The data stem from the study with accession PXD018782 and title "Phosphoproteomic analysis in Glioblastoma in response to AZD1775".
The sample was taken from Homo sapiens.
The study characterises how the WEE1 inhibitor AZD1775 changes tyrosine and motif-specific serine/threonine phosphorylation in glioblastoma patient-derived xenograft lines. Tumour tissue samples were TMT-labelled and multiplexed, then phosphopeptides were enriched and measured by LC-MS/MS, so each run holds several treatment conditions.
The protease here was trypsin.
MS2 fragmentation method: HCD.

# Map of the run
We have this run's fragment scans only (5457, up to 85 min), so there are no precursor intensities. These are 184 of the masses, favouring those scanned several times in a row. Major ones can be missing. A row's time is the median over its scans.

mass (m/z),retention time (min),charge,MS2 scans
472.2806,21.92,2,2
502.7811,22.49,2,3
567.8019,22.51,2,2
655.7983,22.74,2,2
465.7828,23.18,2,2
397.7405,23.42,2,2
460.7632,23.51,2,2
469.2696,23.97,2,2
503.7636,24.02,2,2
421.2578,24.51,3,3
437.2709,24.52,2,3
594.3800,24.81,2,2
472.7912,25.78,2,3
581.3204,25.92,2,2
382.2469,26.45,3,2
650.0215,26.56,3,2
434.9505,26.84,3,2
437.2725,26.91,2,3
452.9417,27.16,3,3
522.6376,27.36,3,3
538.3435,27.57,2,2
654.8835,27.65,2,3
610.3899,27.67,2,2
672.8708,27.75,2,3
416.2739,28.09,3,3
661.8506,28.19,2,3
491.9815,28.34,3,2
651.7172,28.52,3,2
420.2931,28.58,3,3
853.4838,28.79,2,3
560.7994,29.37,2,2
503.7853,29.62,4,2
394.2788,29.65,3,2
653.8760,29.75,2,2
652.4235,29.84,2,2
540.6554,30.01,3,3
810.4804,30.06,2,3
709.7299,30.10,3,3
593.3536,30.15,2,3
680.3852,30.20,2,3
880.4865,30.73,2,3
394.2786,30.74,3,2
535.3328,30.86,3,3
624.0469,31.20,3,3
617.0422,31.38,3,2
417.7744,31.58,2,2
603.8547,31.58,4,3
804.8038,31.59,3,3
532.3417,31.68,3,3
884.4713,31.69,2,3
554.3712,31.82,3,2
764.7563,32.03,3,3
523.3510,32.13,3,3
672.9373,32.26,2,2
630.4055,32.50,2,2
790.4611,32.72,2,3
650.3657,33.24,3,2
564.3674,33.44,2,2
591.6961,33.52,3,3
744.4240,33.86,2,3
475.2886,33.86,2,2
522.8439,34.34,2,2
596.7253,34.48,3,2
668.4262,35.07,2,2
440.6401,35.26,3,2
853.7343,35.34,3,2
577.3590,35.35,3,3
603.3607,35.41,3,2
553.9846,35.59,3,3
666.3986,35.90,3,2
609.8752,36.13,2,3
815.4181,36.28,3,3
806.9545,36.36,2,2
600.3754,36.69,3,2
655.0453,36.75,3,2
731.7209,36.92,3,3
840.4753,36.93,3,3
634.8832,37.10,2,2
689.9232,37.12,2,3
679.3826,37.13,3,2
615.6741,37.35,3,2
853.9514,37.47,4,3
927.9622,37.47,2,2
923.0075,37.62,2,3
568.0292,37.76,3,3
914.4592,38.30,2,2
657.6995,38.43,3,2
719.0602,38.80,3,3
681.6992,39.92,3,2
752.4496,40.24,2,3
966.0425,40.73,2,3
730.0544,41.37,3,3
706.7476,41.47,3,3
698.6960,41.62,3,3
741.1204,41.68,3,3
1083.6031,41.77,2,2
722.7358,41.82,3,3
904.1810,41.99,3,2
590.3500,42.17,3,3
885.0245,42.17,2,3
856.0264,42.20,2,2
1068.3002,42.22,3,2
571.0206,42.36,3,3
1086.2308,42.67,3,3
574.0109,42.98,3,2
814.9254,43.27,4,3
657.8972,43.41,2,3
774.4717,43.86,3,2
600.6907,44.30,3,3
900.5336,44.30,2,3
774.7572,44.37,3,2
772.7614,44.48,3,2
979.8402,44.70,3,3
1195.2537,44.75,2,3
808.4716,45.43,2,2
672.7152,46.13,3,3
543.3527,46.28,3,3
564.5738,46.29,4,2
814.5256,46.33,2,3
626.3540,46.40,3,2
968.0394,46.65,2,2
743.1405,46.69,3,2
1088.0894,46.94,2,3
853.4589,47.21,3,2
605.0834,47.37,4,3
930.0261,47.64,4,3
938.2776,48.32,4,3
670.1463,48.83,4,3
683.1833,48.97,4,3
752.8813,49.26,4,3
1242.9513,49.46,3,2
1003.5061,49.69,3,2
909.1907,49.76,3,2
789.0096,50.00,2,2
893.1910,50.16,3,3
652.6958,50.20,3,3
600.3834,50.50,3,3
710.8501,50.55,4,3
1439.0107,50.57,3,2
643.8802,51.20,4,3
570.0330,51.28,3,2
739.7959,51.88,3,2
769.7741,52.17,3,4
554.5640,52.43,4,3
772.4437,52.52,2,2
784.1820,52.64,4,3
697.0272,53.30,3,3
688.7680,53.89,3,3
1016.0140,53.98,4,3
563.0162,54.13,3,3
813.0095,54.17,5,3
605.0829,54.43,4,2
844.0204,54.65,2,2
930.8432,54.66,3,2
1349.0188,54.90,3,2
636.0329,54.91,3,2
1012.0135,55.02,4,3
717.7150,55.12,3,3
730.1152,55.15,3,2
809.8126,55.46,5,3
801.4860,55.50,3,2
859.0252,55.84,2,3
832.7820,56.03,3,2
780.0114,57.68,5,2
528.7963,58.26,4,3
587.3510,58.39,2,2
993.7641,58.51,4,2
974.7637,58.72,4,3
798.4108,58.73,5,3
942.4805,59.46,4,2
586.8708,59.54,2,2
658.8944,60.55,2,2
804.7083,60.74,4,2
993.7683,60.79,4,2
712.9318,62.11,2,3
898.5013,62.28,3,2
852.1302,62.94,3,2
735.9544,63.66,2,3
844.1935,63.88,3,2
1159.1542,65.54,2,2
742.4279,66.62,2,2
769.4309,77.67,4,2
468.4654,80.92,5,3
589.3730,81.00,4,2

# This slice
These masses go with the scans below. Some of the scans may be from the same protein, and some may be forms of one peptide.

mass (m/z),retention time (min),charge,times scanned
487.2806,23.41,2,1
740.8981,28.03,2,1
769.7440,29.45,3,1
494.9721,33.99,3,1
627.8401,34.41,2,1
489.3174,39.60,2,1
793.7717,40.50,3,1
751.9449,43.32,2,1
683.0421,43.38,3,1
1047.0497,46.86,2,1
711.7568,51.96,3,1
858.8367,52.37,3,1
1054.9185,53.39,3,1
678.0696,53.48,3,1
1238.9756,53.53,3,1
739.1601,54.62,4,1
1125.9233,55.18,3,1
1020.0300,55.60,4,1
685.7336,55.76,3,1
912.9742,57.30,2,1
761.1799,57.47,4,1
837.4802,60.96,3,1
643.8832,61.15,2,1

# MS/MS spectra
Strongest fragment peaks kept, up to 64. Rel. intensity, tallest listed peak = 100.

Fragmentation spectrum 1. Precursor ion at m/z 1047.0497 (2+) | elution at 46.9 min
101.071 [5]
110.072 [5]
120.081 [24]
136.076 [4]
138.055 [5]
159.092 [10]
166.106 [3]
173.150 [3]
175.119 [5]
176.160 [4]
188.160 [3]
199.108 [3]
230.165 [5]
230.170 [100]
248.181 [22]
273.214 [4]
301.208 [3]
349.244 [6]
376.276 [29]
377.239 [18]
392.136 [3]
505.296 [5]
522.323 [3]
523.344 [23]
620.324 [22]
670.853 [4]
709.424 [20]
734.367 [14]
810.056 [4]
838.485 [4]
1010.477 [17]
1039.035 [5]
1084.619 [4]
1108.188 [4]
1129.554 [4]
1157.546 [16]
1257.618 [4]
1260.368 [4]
Proposed sequence: [+229.1629]-FQDNFEFVQWFK[+229.1629], 99%
Protein: Microtubule-associated protein RP/EB family member 1 (MAPRE1, Q15691)
Ions assigned: {"230.170": "cleaved tag", "376.276": "y1", "120.081": "imm F", "523.344": "y2", "620.324": "b3", "709.424": "y3", "377.239": "b1", "1010.477": "b6", "1157.546": "b7", "734.367": "b4", "159.092": "imm W", "349.244": "a1", "505.296": "b2", "101.071": "imm Q", "1129.554": "a7"}

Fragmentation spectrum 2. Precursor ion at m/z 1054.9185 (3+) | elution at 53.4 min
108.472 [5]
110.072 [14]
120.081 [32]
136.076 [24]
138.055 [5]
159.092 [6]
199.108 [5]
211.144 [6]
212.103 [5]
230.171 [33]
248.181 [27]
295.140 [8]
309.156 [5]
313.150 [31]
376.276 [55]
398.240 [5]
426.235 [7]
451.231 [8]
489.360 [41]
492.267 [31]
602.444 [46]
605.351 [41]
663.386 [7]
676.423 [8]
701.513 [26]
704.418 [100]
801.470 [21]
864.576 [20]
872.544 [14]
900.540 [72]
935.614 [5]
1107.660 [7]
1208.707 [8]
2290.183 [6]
Proposed sequence: [+229.1629]-FDLVPVPTNLYGDFFTGDAYVILK[+229.1629], 99%
Protein: Gelsolin (GSN, P06396)
Ions assigned: {"704.418": "b4", "900.540": "b6", "376.276": "y1", "602.444": "y3", "489.360": "y2", "605.351": "b3", "230.171": "cleaved tag", "120.081": "imm F", "313.150": "internal PTN", "492.267": "b2", "701.513": "y4", "136.076": "imm Y", "801.470": "b5", "864.576": "y5", "872.544": "a6", "676.423": "a4", "295.140": "internal PTN-H2O", "1208.707": "y9", "426.235": "internal PTNL", "1107.660": "y8", "935.614": "y6", "199.108": "internal PT"}

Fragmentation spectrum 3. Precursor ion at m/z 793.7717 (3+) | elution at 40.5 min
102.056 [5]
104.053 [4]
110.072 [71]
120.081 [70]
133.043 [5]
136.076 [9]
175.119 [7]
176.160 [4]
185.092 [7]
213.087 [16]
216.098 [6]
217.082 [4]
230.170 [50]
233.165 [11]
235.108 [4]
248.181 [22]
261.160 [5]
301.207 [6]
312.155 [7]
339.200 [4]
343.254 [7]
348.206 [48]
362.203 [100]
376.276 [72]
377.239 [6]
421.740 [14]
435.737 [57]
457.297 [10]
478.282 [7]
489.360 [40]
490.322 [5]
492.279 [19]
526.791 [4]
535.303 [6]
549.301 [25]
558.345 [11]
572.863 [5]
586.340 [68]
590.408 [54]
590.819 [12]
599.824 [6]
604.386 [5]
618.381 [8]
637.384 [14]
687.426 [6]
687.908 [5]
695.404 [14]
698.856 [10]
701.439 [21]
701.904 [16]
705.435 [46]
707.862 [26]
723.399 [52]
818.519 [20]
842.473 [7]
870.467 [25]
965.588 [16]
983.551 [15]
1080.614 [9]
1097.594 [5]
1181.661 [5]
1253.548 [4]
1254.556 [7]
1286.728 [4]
Proposed sequence: [+229.1629]-LNEHFLNTTDFLDTIK[+229.1629], 99%
Protein: Isocitrate dehydrogenase [NADP], mitochondrial (IDH2, P48735)
Ions assigned: {"362.203": "b4++", "376.276": "y1", "110.072": "imm H", "120.081": "imm F", "586.340": "b3", "435.737": "b5++", "590.408": "y3", "723.399": "b4", "230.170": "cleaved tag", "705.435": "y4", "489.360": "y2", "707.862": "b10++", "549.301": "b7++", "870.467": "b5", "818.519": "y5", "492.279": "b6++", "965.588": "y6", "983.551": "b6", "695.404": "a4", "590.819": "b8-H2O++", "558.345": "a3", "233.165": "internal FL-CO", "457.297": "b2", "698.856": "b10-H2O++", "1080.614": "y7", "842.473": "a5", "343.254": "b1", "599.824": "b8++", "216.098": "internal NT", "687.426": "y4-H2O", "261.160": "internal FL", "102.056": "imm E", "1181.661": "y8", "1097.594": "b7", "217.082": "internal TD"}

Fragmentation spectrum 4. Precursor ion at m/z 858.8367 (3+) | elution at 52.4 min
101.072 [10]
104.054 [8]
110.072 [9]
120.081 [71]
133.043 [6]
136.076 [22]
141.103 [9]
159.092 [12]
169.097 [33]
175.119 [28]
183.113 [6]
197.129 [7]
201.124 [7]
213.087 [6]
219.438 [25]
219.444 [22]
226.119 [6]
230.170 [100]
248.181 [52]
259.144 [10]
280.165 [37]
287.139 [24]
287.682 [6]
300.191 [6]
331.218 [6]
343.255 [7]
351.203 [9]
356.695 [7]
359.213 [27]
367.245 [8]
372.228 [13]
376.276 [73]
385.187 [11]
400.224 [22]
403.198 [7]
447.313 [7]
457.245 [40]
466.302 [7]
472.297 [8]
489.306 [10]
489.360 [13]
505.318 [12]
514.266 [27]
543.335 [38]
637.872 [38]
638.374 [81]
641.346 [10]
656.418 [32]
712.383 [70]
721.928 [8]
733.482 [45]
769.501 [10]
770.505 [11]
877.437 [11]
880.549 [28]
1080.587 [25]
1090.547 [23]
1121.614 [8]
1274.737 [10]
Proposed sequence: [+229.1629]-GEPGAAPLSAPAFSLVFPFLK[+229.1629], 90%
Protein: Stalled ribosome sensor GCN1 (GCN1, Q92616)
Ions assigned: {"230.170": "cleaved tag", "376.276": "y1", "120.081": "imm F", "712.383": "b6", "733.482": "y4", "880.549": "y5", "1080.587": "b10", "489.360": "y2", "641.346": "b5", "367.245": "y4++", "403.198": "internal PAFS", "226.119": "internal PGA", "300.191": "internal SLV"}

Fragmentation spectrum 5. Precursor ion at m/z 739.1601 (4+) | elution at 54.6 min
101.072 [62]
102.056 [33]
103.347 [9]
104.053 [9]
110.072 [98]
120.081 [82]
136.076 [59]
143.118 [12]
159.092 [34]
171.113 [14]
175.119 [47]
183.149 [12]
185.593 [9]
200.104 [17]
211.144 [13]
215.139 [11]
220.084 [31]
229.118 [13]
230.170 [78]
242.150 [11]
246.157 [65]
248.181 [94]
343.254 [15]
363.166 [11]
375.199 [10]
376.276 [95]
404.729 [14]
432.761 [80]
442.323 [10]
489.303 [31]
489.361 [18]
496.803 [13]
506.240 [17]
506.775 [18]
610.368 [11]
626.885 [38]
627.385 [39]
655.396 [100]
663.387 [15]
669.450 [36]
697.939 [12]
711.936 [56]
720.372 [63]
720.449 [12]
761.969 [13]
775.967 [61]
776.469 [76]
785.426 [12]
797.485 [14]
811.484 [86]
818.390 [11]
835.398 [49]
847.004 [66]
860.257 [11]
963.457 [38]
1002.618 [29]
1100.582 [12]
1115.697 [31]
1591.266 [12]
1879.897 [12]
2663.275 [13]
Proposed sequence: [+229.1629]-LVNLYGLLHGLQAAVAQQDTLMEAR, 99%
Protein: Rho guanine nucleotide exchange factor 2 (ARHGEF2, Q92974)
Ions assigned: {"655.396": "b10++", "110.072": "imm H", "811.484": "b13++", "230.170": "cleaved tag", "776.469": "b12++ M+1", "847.004": "b14++", "246.157": "y2", "720.372": "y6", "101.072": "imm Q", "775.967": "b12++", "136.076": "imm Y", "711.936": "b11++", "835.398": "y7", "175.119": "y1", "627.385": "b9++ M+1", "963.457": "y8", "626.885": "b9++", "669.450": "b4", "102.056": "imm E", "1115.697": "b8", "1002.618": "b7", "506.240": "y4", "200.104": "internal QA", "343.254": "b1", "171.113": "internal GL", "143.118": "internal GL-CO", "215.139": "internal TL", "242.150": "internal LQ", "375.199": "y3", "442.323": "b2", "104.053": "imm M"}

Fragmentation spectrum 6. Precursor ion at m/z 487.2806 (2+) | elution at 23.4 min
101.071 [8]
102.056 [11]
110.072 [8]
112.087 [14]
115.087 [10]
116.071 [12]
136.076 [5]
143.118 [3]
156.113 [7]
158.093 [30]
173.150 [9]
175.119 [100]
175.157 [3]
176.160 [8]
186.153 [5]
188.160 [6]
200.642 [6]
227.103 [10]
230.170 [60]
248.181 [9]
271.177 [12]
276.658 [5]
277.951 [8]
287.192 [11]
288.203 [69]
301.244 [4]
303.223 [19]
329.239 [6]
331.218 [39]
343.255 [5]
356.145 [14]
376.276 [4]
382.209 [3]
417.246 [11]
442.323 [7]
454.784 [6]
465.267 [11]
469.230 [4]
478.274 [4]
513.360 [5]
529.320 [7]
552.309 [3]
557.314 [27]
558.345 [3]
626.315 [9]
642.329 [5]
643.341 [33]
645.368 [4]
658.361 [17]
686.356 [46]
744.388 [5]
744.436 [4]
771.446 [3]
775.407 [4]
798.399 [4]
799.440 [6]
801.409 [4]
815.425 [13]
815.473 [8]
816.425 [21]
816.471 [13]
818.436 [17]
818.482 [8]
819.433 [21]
Proposed sequence: not identified

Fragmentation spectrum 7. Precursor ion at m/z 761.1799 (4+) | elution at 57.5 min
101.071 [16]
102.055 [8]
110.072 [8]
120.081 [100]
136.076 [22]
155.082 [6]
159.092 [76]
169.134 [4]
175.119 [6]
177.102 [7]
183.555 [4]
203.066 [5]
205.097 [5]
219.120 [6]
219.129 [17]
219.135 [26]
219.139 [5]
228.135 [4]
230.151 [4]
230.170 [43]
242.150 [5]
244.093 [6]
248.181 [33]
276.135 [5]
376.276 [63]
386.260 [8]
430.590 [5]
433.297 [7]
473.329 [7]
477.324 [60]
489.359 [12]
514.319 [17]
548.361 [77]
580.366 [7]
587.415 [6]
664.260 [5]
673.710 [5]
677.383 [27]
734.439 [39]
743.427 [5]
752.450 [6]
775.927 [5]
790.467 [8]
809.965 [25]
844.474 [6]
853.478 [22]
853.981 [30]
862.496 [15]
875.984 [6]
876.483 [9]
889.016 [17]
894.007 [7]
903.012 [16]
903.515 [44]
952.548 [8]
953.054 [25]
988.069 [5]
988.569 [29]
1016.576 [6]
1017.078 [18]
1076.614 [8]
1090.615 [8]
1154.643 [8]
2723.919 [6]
Proposed sequence: unassigned

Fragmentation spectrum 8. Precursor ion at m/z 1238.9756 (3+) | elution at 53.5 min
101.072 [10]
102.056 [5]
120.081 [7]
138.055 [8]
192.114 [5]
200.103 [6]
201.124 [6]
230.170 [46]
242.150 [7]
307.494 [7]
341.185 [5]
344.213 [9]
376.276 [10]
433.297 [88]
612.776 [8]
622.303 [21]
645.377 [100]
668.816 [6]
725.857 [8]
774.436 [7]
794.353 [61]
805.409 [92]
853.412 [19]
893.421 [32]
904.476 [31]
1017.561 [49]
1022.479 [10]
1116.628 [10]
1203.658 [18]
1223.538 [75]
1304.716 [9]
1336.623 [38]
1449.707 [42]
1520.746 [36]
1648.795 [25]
Proposed sequence: [+229.1629]-NYDGDVQSDILAQGFGSLGLMTSVLVC[+57.0215]PDGK[+229.1629], 90%
Protein: Isocitrate dehydrogenase [NADP], mitochondrial (IDH2, P48735)
Ions assigned: {"645.377": "y4", "805.409": "y5", "433.297": "y2", "1223.538": "b9", "794.353": "b5", "1017.561": "y7", "230.170": "cleaved tag", "1449.707": "b11", "1336.623": "b10", "1520.746": "b12", "893.421": "b6", "904.476": "y6", "1648.795": "b13", "622.303": "b3", "1203.658": "y9", "376.276": "y1", "101.072": "imm Q", "1116.628": "y8", "344.213": "b1", "1304.716": "y10", "120.081": "imm F", "201.124": "internal SL", "200.103": "internal AQ"}

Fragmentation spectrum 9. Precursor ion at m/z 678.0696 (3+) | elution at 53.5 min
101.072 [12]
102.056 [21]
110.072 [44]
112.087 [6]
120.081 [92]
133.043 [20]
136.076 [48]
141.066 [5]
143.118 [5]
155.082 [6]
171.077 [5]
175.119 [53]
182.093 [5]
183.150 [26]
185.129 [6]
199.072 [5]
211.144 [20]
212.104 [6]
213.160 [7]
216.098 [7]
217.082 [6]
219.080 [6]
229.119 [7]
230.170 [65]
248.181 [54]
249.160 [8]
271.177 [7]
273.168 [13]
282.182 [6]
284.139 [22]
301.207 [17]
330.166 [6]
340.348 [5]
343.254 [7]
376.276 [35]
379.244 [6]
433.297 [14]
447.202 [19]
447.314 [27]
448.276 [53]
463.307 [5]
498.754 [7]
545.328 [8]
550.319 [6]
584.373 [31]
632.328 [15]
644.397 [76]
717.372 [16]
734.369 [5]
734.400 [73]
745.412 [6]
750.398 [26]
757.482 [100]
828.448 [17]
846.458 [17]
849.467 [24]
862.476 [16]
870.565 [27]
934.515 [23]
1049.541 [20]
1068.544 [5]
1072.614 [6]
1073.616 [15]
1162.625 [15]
Proposed sequence: [+229.1629]-AFPVLLLDTVPWYLR, 99%
Protein: GPI-anchor transamidase component PIGT (PIGT, Q969N2)
Ions assigned: {"757.482": "b5", "120.081": "imm F", "644.397": "b4", "734.400": "y5", "230.170": "cleaved tag", "175.119": "y1", "448.276": "b2", "136.076": "imm Y", "870.565": "b6", "934.515": "y7", "284.139": "internal PW", "1049.541": "y8", "447.202": "internal PWY", "301.207": "b1", "717.372": "y5-NH3", "1162.625": "y9", "545.328": "b3", "271.177": "y2-NH3", "213.160": "internal VL", "229.119": "internal LD", "112.087": "imm R-NH3", "217.082": "internal DT", "330.166": "internal LDT", "199.072": "internal DT-H2O"}

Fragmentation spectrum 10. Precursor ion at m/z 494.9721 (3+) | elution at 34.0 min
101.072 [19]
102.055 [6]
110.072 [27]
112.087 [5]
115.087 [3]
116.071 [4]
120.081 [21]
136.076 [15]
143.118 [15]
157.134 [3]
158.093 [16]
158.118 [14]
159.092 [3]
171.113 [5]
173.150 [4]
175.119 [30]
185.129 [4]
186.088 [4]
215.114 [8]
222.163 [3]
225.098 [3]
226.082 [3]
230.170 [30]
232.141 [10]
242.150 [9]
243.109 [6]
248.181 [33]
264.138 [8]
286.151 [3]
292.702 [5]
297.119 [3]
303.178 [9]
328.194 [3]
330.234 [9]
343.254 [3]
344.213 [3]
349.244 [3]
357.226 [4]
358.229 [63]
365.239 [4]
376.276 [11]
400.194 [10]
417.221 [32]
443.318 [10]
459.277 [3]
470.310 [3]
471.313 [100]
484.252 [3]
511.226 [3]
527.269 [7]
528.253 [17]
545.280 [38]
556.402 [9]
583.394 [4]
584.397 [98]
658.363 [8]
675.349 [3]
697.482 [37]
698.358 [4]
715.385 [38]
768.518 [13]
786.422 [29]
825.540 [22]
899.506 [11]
Proposed sequence: [+229.1629]-QLLLQLNQQR, 55%; else [+229.1629]-QLLLQLQNQR, 40%
Protein: Hypermethylated in cancer 2 protein (HIC2, Q96JB3), if the peptide is right
Ions assigned (best match): {"471.313": "b2", "584.397": "b3", "358.229": "b1", "545.280": "y4", "697.482": "b4", "175.119": "y1", "230.170": "cleaved tag", "786.422": "y6", "825.540": "b5", "101.072": "imm Q", "528.253": "y4-NH3", "158.093": "y1-NH3", "899.506": "y7", "443.318": "a2", "303.178": "y2", "556.402": "a3", "242.150": "internal LQ", "330.234": "a1", "658.363": "y5", "215.114": "internal NQ-CO", "527.269": "y4-H2O", "243.109": "internal NQ", "112.087": "imm R-NH3", "484.252": "internal QLNQ", "286.151": "y2-NH3"}

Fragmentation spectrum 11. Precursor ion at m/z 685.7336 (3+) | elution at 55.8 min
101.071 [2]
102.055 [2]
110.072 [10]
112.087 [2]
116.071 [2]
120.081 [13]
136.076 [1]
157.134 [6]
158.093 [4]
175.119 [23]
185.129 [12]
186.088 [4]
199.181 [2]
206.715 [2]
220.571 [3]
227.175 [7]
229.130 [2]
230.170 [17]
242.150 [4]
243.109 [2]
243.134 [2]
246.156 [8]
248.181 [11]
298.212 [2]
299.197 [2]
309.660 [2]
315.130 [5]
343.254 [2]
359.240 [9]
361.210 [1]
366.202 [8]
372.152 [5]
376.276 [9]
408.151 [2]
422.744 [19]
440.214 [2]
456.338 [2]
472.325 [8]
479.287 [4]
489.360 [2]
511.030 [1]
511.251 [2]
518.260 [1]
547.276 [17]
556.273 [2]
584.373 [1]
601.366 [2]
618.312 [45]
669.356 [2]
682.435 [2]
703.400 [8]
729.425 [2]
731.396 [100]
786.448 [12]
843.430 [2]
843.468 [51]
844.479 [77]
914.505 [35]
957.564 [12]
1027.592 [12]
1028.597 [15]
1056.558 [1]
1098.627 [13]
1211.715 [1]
Proposed sequence: [+229.1629]-MADAIILAIAGGQELLAR, 99%
Protein: Protein transport protein Sec31A (SEC31A, O94979)
Ions assigned: {"731.396": "b5", "844.479": "b6", "843.468": "y8", "618.312": "b4", "914.505": "y9", "175.119": "y1", "230.170": "cleaved tag", "547.276": "b3", "1028.597": "b8", "1098.627": "y11", "1027.592": "y10", "185.129": "internal AI", "786.448": "y7", "957.564": "b7", "359.240": "y3", "246.156": "y2", "703.400": "a5", "472.325": "y4", "227.175": "internal II", "157.134": "internal AI-CO", "372.152": "internal GGQE", "315.130": "internal GQE", "242.150": "internal IAG", "186.088": "internal GQ", "158.093": "y1-NH3", "243.109": "internal GGQ", "601.366": "y5", "101.071": "imm Q", "102.055": "imm E", "199.181": "internal II-CO", "112.087": "imm R-NH3", "298.212": "internal AII", "229.130": "y2-NH3", "243.134": "internal EL", "729.425": "y6", "1211.715": "y12", "361.210": "b1"}

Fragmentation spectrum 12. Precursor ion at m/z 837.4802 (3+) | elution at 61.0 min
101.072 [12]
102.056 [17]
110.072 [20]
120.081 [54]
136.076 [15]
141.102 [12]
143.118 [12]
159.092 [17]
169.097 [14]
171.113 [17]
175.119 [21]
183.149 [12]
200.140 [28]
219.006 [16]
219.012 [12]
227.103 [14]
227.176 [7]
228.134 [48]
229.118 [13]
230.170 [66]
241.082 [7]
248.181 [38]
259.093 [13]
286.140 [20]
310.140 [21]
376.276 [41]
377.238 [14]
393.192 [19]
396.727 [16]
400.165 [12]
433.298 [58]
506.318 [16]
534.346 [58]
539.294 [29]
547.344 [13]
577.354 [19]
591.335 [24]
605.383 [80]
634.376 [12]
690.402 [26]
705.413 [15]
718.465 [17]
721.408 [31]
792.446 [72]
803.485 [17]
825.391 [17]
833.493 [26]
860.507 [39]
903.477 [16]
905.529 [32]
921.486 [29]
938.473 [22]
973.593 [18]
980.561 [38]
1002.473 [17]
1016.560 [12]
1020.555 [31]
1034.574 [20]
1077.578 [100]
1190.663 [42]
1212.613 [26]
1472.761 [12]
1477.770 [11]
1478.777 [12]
Proposed sequence: [+229.1629]-YLASGAIDGIINIFDIATGK[+229.1629], 99%
Protein: Superkiller complex protein 8 (SKIC8, Q9GZS3)
Ions assigned: {"1077.578": "b9", "605.383": "y4", "792.446": "b6", "230.170": "cleaved tag", "534.346": "y3", "433.298": "y2", "120.081": "imm F", "228.134": "internal IN", "1190.663": "b10", "376.276": "y1", "980.561": "y7", "905.529": "b7", "1020.555": "b8", "721.408": "b5", "200.140": "internal IN-CO", "833.493": "y6", "286.140": "internal IDG", "577.354": "b3", "718.465": "y5", "171.113": "internal GI", "506.318": "b2", "136.076": "imm Y", "229.118": "internal ID", "143.118": "internal GI-CO", "227.176": "internal II"}

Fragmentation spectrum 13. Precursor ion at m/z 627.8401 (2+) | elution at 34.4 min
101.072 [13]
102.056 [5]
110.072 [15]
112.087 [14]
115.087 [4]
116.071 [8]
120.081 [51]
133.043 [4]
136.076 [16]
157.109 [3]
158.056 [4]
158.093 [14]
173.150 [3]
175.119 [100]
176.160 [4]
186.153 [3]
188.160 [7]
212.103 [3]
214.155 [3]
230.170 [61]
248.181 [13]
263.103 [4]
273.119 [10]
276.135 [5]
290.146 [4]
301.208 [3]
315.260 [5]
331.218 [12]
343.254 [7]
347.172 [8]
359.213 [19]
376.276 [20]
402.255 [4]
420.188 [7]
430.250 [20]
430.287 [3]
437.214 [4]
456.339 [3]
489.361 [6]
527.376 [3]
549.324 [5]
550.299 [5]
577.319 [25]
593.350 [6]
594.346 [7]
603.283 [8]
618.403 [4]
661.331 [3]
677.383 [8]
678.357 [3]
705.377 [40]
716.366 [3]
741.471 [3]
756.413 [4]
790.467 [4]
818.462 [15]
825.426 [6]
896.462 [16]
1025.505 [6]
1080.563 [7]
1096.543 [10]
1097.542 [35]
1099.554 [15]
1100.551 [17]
Proposed sequence: [+229.1629]-EAFQLFDR, 99%
Protein: Myosin light polypeptide 6 (MYL6, P60660)
Ions assigned: {"175.119": "y1", "230.170": "cleaved tag", "120.081": "imm F", "705.377": "b4", "577.319": "b3", "430.250": "b2", "359.213": "b1", "896.462": "y7", "818.462": "b5", "112.087": "imm R-NH3", "158.093": "y1-NH3", "101.072": "imm Q", "331.218": "a1", "273.119": "y2-NH3", "347.172": "internal AFQ", "677.383": "a4", "1080.563": "b7", "420.188": "y3-NH3", "825.426": "y6", "102.056": "imm E", "550.299": "y4", "276.135": "internal FQ", "549.324": "a3", "290.146": "y2", "402.255": "a2", "437.214": "y3", "263.103": "internal FD", "790.467": "a5", "678.357": "y5", "661.331": "y5-NH3", "157.109": "y1-H2O"}

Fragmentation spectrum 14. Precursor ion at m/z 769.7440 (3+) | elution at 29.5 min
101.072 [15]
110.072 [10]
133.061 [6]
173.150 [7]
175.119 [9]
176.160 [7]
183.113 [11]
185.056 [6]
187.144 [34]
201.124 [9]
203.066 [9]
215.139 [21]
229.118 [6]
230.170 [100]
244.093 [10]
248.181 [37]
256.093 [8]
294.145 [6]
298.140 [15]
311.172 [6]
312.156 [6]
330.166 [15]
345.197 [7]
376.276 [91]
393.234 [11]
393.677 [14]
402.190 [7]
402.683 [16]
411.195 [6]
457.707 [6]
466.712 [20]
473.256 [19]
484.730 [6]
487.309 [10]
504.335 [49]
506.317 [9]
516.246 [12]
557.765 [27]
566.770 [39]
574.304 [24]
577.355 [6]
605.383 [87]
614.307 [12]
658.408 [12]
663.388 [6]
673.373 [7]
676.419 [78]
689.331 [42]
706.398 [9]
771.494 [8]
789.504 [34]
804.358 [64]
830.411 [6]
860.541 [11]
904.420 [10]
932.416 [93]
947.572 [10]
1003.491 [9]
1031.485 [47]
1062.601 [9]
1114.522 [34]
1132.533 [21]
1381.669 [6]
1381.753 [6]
Proposed sequence: [+229.1629]-DQTDDQVTIDSALATQK[+229.1629], 99%
Protein: Isocitrate dehydrogenase [NADP], mitochondrial (IDH2, P48735)
Ions assigned: {"230.170": "cleaved tag", "932.416": "b6", "376.276": "y1", "605.383": "y3", "676.419": "y4", "804.358": "b5", "504.335": "y2", "1031.485": "b7", "689.331": "b4", "187.144": "internal TI-CO", "1114.522": "b8-H2O", "789.504": "y5", "574.304": "b3", "1132.533": "b8", "215.139": "internal TI", "473.256": "b2", "101.072": "imm Q", "330.166": "internal TID", "658.408": "y4-H2O", "183.113": "internal VT-H2O", "860.541": "y6", "244.093": "internal DQ", "487.309": "y2-NH3", "947.572": "y7", "904.420": "a6", "203.066": "internal DS", "1003.491": "a7", "201.124": "internal VT", "1062.601": "y8", "771.494": "y5-H2O", "345.197": "b1", "312.156": "internal TID-H2O", "185.056": "internal DS-H2O", "229.118": "internal ID"}

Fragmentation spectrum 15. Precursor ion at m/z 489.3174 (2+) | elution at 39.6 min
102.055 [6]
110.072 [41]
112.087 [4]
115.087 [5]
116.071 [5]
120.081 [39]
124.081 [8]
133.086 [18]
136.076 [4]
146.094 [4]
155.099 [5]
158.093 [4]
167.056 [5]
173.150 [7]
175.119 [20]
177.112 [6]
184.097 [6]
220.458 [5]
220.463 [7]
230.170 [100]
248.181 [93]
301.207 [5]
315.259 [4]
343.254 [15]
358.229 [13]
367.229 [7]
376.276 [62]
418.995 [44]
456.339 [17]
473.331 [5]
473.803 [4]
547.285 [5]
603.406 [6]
Proposed sequence: unknown

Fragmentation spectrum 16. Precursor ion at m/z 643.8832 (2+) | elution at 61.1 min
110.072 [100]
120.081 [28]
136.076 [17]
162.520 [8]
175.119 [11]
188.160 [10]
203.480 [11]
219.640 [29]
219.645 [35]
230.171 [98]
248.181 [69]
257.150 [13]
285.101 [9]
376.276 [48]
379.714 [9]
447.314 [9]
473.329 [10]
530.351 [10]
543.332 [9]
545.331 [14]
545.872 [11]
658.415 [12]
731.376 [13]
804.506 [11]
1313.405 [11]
Proposed sequence: no confident match

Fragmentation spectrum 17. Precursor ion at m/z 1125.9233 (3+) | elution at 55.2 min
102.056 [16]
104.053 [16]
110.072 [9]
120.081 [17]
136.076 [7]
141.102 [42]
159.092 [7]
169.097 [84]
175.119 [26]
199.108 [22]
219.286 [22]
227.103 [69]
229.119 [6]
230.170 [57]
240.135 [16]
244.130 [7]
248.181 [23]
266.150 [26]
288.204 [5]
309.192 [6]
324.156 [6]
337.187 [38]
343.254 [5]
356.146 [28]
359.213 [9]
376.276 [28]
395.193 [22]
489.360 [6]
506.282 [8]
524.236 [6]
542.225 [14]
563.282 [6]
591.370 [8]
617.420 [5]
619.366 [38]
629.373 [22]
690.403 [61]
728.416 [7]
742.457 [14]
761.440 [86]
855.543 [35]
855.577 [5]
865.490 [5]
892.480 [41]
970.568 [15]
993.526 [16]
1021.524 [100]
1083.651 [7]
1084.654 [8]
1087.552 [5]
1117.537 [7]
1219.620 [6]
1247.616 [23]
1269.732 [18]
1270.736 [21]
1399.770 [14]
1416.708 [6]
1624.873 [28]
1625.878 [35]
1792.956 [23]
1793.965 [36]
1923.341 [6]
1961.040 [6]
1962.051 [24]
Proposed sequence: [+229.1629]-EFLAAMEPEPAPAPAPEEWLDILGNGLLR, 99%
Protein: Peptidyl-prolyl cis-trans isomerase FKBP8 (FKBP8, Q14318)
Ions assigned: {"1021.524": "b7", "761.440": "b5", "169.097": "internal PA", "227.103": "internal EP", "690.403": "b4", "230.170": "cleaved tag", "141.102": "internal PA-CO", "892.480": "b6", "619.366": "b3", "337.187": "internal PAPA", "1793.965": "y16 M+1", "855.543": "y8", "1625.878": "y14 M+1", "356.146": "internal EPE", "1624.873": "y14", "175.119": "y1", "266.150": "internal PAP", "1792.956": "y16", "1247.616": "b9", "629.373": "y6", "395.193": "internal PEPA", "199.108": "internal EP-CO", "1270.736": "y11 M+1", "1269.732": "y11", "120.081": "imm F", "104.053": "imm M", "102.056": "imm E", "993.526": "a7", "240.135": "internal APA", "970.568": "y9", "542.225": "internal PEEW", "742.457": "y7", "359.213": "b1", "591.370": "a3", "506.282": "b2", "1084.654": "y10 M+1", "1083.651": "y10", "159.092": "imm W", "1961.040": "y18", "229.119": "internal LD", "563.282": "internal PEPAPA", "524.236": "internal PAPEE", "1219.620": "a9", "324.156": "internal PEP", "288.204": "y2"}

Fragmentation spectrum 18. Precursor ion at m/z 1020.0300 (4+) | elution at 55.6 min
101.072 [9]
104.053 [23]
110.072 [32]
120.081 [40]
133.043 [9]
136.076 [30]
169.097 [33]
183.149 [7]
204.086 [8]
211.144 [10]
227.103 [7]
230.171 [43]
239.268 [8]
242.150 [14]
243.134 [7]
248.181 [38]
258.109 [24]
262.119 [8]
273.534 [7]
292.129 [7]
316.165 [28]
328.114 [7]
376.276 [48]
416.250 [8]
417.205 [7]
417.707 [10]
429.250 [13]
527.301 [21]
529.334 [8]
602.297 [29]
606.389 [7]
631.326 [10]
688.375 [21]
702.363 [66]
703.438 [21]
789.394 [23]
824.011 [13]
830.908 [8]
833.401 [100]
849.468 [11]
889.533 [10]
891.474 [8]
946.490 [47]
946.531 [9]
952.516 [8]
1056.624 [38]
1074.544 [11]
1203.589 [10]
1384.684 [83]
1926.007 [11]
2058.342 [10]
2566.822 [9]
Proposed sequence: [+229.1629]-NSEAAMLQELNFGAYLGLPAFLLPLNQEDNTNLAR, 90%
Protein: Protein arginine N-methyltransferase 5 (PRMT5, O14744)
Ions assigned: {"833.401": "b6", "1384.684": "y12", "702.363": "b5", "946.490": "b7", "230.171": "cleaved tag", "120.081": "imm F", "169.097": "internal PA", "136.076": "imm Y", "316.165": "internal PAF", "258.109": "internal QE", "104.053": "imm M", "688.375": "y6", "242.150": "internal LQ", "429.250": "internal LPAF", "1074.544": "b8", "1926.007": "y17", "211.144": "internal LP", "1203.589": "b9", "631.326": "b4", "101.072": "imm Q", "262.119": "internal NF", "243.134": "internal EL", "183.149": "internal LP-CO", "292.129": "internal GAY"}

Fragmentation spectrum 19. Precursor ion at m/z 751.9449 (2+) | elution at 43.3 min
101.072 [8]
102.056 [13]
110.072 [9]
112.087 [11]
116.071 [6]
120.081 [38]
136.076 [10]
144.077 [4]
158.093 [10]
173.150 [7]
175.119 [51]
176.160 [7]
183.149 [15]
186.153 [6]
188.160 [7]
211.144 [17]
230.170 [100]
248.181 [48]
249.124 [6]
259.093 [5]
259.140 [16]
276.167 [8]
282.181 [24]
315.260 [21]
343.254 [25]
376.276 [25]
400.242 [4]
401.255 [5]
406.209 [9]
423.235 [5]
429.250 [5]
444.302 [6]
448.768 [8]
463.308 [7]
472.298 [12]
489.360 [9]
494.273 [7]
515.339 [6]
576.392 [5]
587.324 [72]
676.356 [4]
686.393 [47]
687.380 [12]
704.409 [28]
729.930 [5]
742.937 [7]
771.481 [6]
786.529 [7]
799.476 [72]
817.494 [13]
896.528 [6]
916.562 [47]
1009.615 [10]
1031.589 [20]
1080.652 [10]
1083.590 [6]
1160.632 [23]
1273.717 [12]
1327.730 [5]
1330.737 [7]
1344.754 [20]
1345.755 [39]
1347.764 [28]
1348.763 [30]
Proposed sequence: [+229.1629]-LEDVLPLAFTR, 99%
Protein: Heterochromatin protein 1-binding protein 3 (HP1BP3, Q5SSJ5)
Ions assigned: {"230.170": "cleaved tag", "799.476": "b5", "587.324": "b3", "175.119": "y1", "686.393": "b4", "916.562": "y8", "120.081": "imm F", "704.409": "y6", "343.254": "b1", "282.181": "internal PLA", "1160.632": "y10", "315.260": "a1", "1031.589": "y9", "211.144": "internal LP", "259.140": "y2-NH3", "183.149": "internal LP-CO", "817.494": "y7", "102.056": "imm E", "472.298": "b2", "687.380": "y6-NH3", "112.087": "imm R-NH3", "1009.615": "b7", "158.093": "y1-NH3", "1080.652": "b8", "406.209": "y3-NH3", "276.167": "y2", "494.273": "y4", "742.937": "precursor-H2O++", "249.124": "internal FT", "444.302": "a2", "896.528": "b6", "771.481": "a5", "429.250": "internal PLAF", "423.235": "y3", "400.242": "y7-H2O++"}

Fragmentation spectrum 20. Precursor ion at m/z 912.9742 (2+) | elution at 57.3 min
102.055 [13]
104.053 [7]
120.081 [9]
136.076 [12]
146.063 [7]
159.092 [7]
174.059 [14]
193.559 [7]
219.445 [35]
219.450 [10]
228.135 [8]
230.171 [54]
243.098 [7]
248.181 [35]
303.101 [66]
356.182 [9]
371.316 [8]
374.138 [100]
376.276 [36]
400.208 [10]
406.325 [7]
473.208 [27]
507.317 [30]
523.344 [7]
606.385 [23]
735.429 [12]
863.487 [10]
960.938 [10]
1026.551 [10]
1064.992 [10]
Proposed sequence: [+42.0106]-MEAVVNLYQEVMK[+229.1629], 99%
Protein: Very long chain fatty acid elongase 1 (ELOVL1, Q9BW60)
Ions assigned: {"374.138": "b3", "303.101": "b2", "230.171": "cleaved tag", "376.276": "y1", "507.317": "y2", "473.208": "b4", "606.385": "y3", "174.059": "b1", "102.055": "imm E", "136.076": "imm Y", "735.429": "y4", "863.487": "y5", "1026.551": "y6", "228.135": "internal NL", "104.053": "imm M", "146.063": "a1"}

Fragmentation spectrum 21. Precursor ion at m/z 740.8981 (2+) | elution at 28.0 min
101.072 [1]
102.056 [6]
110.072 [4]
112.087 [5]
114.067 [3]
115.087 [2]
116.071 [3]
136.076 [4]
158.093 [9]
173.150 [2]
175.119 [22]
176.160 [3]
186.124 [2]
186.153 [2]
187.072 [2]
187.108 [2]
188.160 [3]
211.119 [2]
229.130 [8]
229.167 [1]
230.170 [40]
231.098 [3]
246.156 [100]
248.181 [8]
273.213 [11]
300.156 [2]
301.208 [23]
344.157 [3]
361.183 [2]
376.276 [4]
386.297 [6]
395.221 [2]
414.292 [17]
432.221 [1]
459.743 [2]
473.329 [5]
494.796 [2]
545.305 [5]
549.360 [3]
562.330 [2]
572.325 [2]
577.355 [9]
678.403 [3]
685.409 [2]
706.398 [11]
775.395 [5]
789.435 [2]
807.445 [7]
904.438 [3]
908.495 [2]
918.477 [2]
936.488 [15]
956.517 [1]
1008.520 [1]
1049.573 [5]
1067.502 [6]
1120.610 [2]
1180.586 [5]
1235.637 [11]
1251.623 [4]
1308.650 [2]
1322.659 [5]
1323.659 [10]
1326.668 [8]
Proposed sequence: [+229.1629]-ALYETELADAR, 99%
Protein: Lamin-B1 (LMNB1, P20700)
Ions assigned: {"246.156": "y2", "230.170": "cleaved tag", "301.208": "b1", "175.119": "y1", "414.292": "b2", "936.488": "b6", "706.398": "b4", "1235.637": "b9", "273.213": "a1", "158.093": "y1-NH3", "577.355": "b3", "229.130": "y2-NH3", "807.445": "b5", "1067.502": "y9", "102.056": "imm E", "386.297": "a2", "775.395": "y7", "1180.586": "y10", "545.305": "y5", "112.087": "imm R-NH3", "1049.573": "b7", "136.076": "imm Y", "904.438": "y8", "344.157": "y3-NH3", "678.403": "a4", "549.360": "a3", "231.098": "internal ET", "789.435": "b5-H2O", "187.072": "internal AD", "908.495": "a6", "361.183": "y3", "1120.610": "b8", "918.477": "b6-H2O", "300.156": "internal LAD", "432.221": "y4"}

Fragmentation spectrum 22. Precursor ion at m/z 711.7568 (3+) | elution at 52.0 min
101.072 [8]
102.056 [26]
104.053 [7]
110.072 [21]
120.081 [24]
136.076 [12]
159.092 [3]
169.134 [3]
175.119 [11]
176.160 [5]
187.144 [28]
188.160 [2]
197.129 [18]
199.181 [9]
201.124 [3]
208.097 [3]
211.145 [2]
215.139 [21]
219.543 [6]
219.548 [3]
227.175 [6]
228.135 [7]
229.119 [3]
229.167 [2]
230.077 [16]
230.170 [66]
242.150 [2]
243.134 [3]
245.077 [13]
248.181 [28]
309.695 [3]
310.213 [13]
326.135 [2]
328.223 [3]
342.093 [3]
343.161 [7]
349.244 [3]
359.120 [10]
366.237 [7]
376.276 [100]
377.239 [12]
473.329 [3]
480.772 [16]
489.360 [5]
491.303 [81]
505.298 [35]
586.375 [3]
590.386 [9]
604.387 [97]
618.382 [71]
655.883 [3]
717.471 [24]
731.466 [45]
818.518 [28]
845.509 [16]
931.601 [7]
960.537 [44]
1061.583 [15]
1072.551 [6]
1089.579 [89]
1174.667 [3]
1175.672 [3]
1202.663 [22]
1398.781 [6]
Proposed sequence: [+229.1629]-FQILNDEIITILDK[+229.1629], 99%
Protein: Cytoplasmic FMR1-interacting protein 1 (CYFIP1, Q7L576)
Ions assigned: {"376.276": "y1", "604.387": "y3", "1089.579": "b7", "491.303": "y2", "618.382": "b3", "230.170": "cleaved tag", "731.466": "b4", "960.537": "b6", "505.298": "b2", "818.518": "y5", "187.144": "internal IT-CO", "102.056": "imm E", "120.081": "imm F", "717.471": "y4", "1202.663": "b8", "215.139": "internal IT", "197.129": "internal IT-H2O", "845.509": "b5", "230.077": "internal ND", "1061.583": "a7", "310.213": "internal IIT-H2O", "245.077": "internal DE", "377.239": "b1", "359.120": "internal NDE", "590.386": "a3", "199.181": "internal IL-CO", "101.072": "imm Q", "343.161": "internal LND", "931.601": "y6", "228.135": "internal LN", "227.175": "internal IL", "1398.781": "b10-H2O", "1072.551": "b7-NH3", "201.124": "internal LD-CO", "243.134": "internal EI", "1175.672": "a8 M+1", "1174.667": "a8", "349.244": "a1", "586.375": "y3-H2O", "328.223": "internal IIT", "229.119": "internal LD", "242.150": "internal QI"}

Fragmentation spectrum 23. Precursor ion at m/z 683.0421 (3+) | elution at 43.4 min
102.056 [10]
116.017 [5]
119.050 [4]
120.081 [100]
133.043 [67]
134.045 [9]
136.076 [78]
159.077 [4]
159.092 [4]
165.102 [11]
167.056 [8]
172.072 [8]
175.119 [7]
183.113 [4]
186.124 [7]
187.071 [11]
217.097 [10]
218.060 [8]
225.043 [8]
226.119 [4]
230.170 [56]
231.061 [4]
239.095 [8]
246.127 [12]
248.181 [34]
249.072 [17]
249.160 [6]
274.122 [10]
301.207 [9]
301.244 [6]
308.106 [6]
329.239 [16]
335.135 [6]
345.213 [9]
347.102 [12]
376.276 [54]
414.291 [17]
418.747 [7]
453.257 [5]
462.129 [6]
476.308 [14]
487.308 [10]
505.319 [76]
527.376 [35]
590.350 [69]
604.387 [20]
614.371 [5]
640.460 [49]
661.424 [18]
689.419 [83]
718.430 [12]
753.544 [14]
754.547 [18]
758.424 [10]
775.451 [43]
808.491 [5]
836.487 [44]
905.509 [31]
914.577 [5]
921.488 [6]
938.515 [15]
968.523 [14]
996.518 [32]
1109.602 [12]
Proposed sequence: [+229.1629]-VFNVFC[+57.0215]LYGNVEK[+229.1629], 99%
Protein: Heterogeneous nuclear ribonucleoprotein L (HNRNPL, P14866)
Ions assigned: {"120.081": "imm F", "689.419": "b4", "136.076": "imm Y", "505.319": "y2", "590.350": "b3", "133.043": "imm C(cam)", "230.170": "cleaved tag", "376.276": "y1", "836.487": "b5", "775.451": "y5", "996.518": "b6", "604.387": "y3", "661.424": "a4", "329.239": "b1", "938.515": "y6", "476.308": "b2", "968.523": "a6", "1109.602": "b7", "246.127": "internal C[+57.0215]L-CO", "718.430": "y4", "487.308": "y2-H2O", "758.424": "y5-NH3", "102.056": "imm E", "274.122": "internal C[+57.0215]L", "134.045": "imm C(cam) M+1", "172.072": "internal GN", "335.135": "internal YGN", "301.244": "a1", "921.488": "y6-NH3", "308.106": "internal FC[+57.0215]", "808.491": "a5"}

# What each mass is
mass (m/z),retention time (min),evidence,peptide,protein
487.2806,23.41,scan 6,unassigned,-
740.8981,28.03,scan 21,[+229.1629]-ALYETELADAR,LMNB1
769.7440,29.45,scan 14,[+229.1629]-DQTDDQVTIDSALATQK[+229.1629],IDH2
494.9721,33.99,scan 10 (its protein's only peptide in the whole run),[+229.1629]-QLLLQLNQQR (uncertain),"HIC2, if the peptide is right (rests on one peptide)"
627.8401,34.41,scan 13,[+229.1629]-EAFQLFDR,MYL6
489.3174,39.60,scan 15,unassigned,-
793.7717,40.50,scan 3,[+229.1629]-LNEHFLNTTDFLDTIK[+229.1629],IDH2
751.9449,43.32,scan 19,[+229.1629]-LEDVLPLAFTR,HP1BP3
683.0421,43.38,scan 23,[+229.1629]-VFNVFC[+57.0215]LYGNVEK[+229.1629],HNRNPL
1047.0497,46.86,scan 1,[+229.1629]-FQDNFEFVQWFK[+229.1629],MAPRE1
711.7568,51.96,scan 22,[+229.1629]-FQILNDEIITILDK[+229.1629],CYFIP1
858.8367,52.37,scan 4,[+229.1629]-GEPGAAPLSAPAFSLVFPFLK[+229.1629],GCN1
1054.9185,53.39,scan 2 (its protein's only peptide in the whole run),[+229.1629]-FDLVPVPTNLYGDFFTGDAYVILK[+229.1629],GSN (rests on one peptide)
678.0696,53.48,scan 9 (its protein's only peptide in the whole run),[+229.1629]-AFPVLLLDTVPWYLR,PIGT (rests on one peptide)
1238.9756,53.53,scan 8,[+229.1629]-NYDGDVQSDILAQGFGSLGLMTSVLVC[+57.0215]PDGK[+229.1629],IDH2
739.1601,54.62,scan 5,[+229.1629]-LVNLYGLLHGLQAAVAQQDTLMEAR,ARHGEF2
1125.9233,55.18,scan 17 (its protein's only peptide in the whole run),[+229.1629]-EFLAAMEPEPAPAPAPEEWLDILGNGLLR,FKBP8 (rests on one peptide)
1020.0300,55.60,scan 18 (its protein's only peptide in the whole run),[+229.1629]-NSEAAMLQELNFGAYLGLPAFLLPLNQEDNTNLAR,PRMT5 (rests on one peptide)
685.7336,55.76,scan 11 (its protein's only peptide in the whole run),[+229.1629]-MADAIILAIAGGQELLAR,SEC31A (rests on one peptide)
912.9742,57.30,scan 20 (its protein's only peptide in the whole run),[+42.0106]-MEAVVNLYQEVMK[+229.1629],ELOVL1 (rests on one peptide)
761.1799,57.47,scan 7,unassigned,-
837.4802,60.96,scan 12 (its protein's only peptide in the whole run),[+229.1629]-YLASGAIDGIINIFDIATGK[+229.1629],SKIC8 (rests on one peptide)
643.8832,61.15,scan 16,unassigned,-

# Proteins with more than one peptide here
- Scans 3, 8 and 14: 3 peptides of Isocitrate dehydrogenase [NADP], mitochondrial (IDH2, P48735). These scans cover residues 90-106, 310-340 and 427-442 of its 452 residues.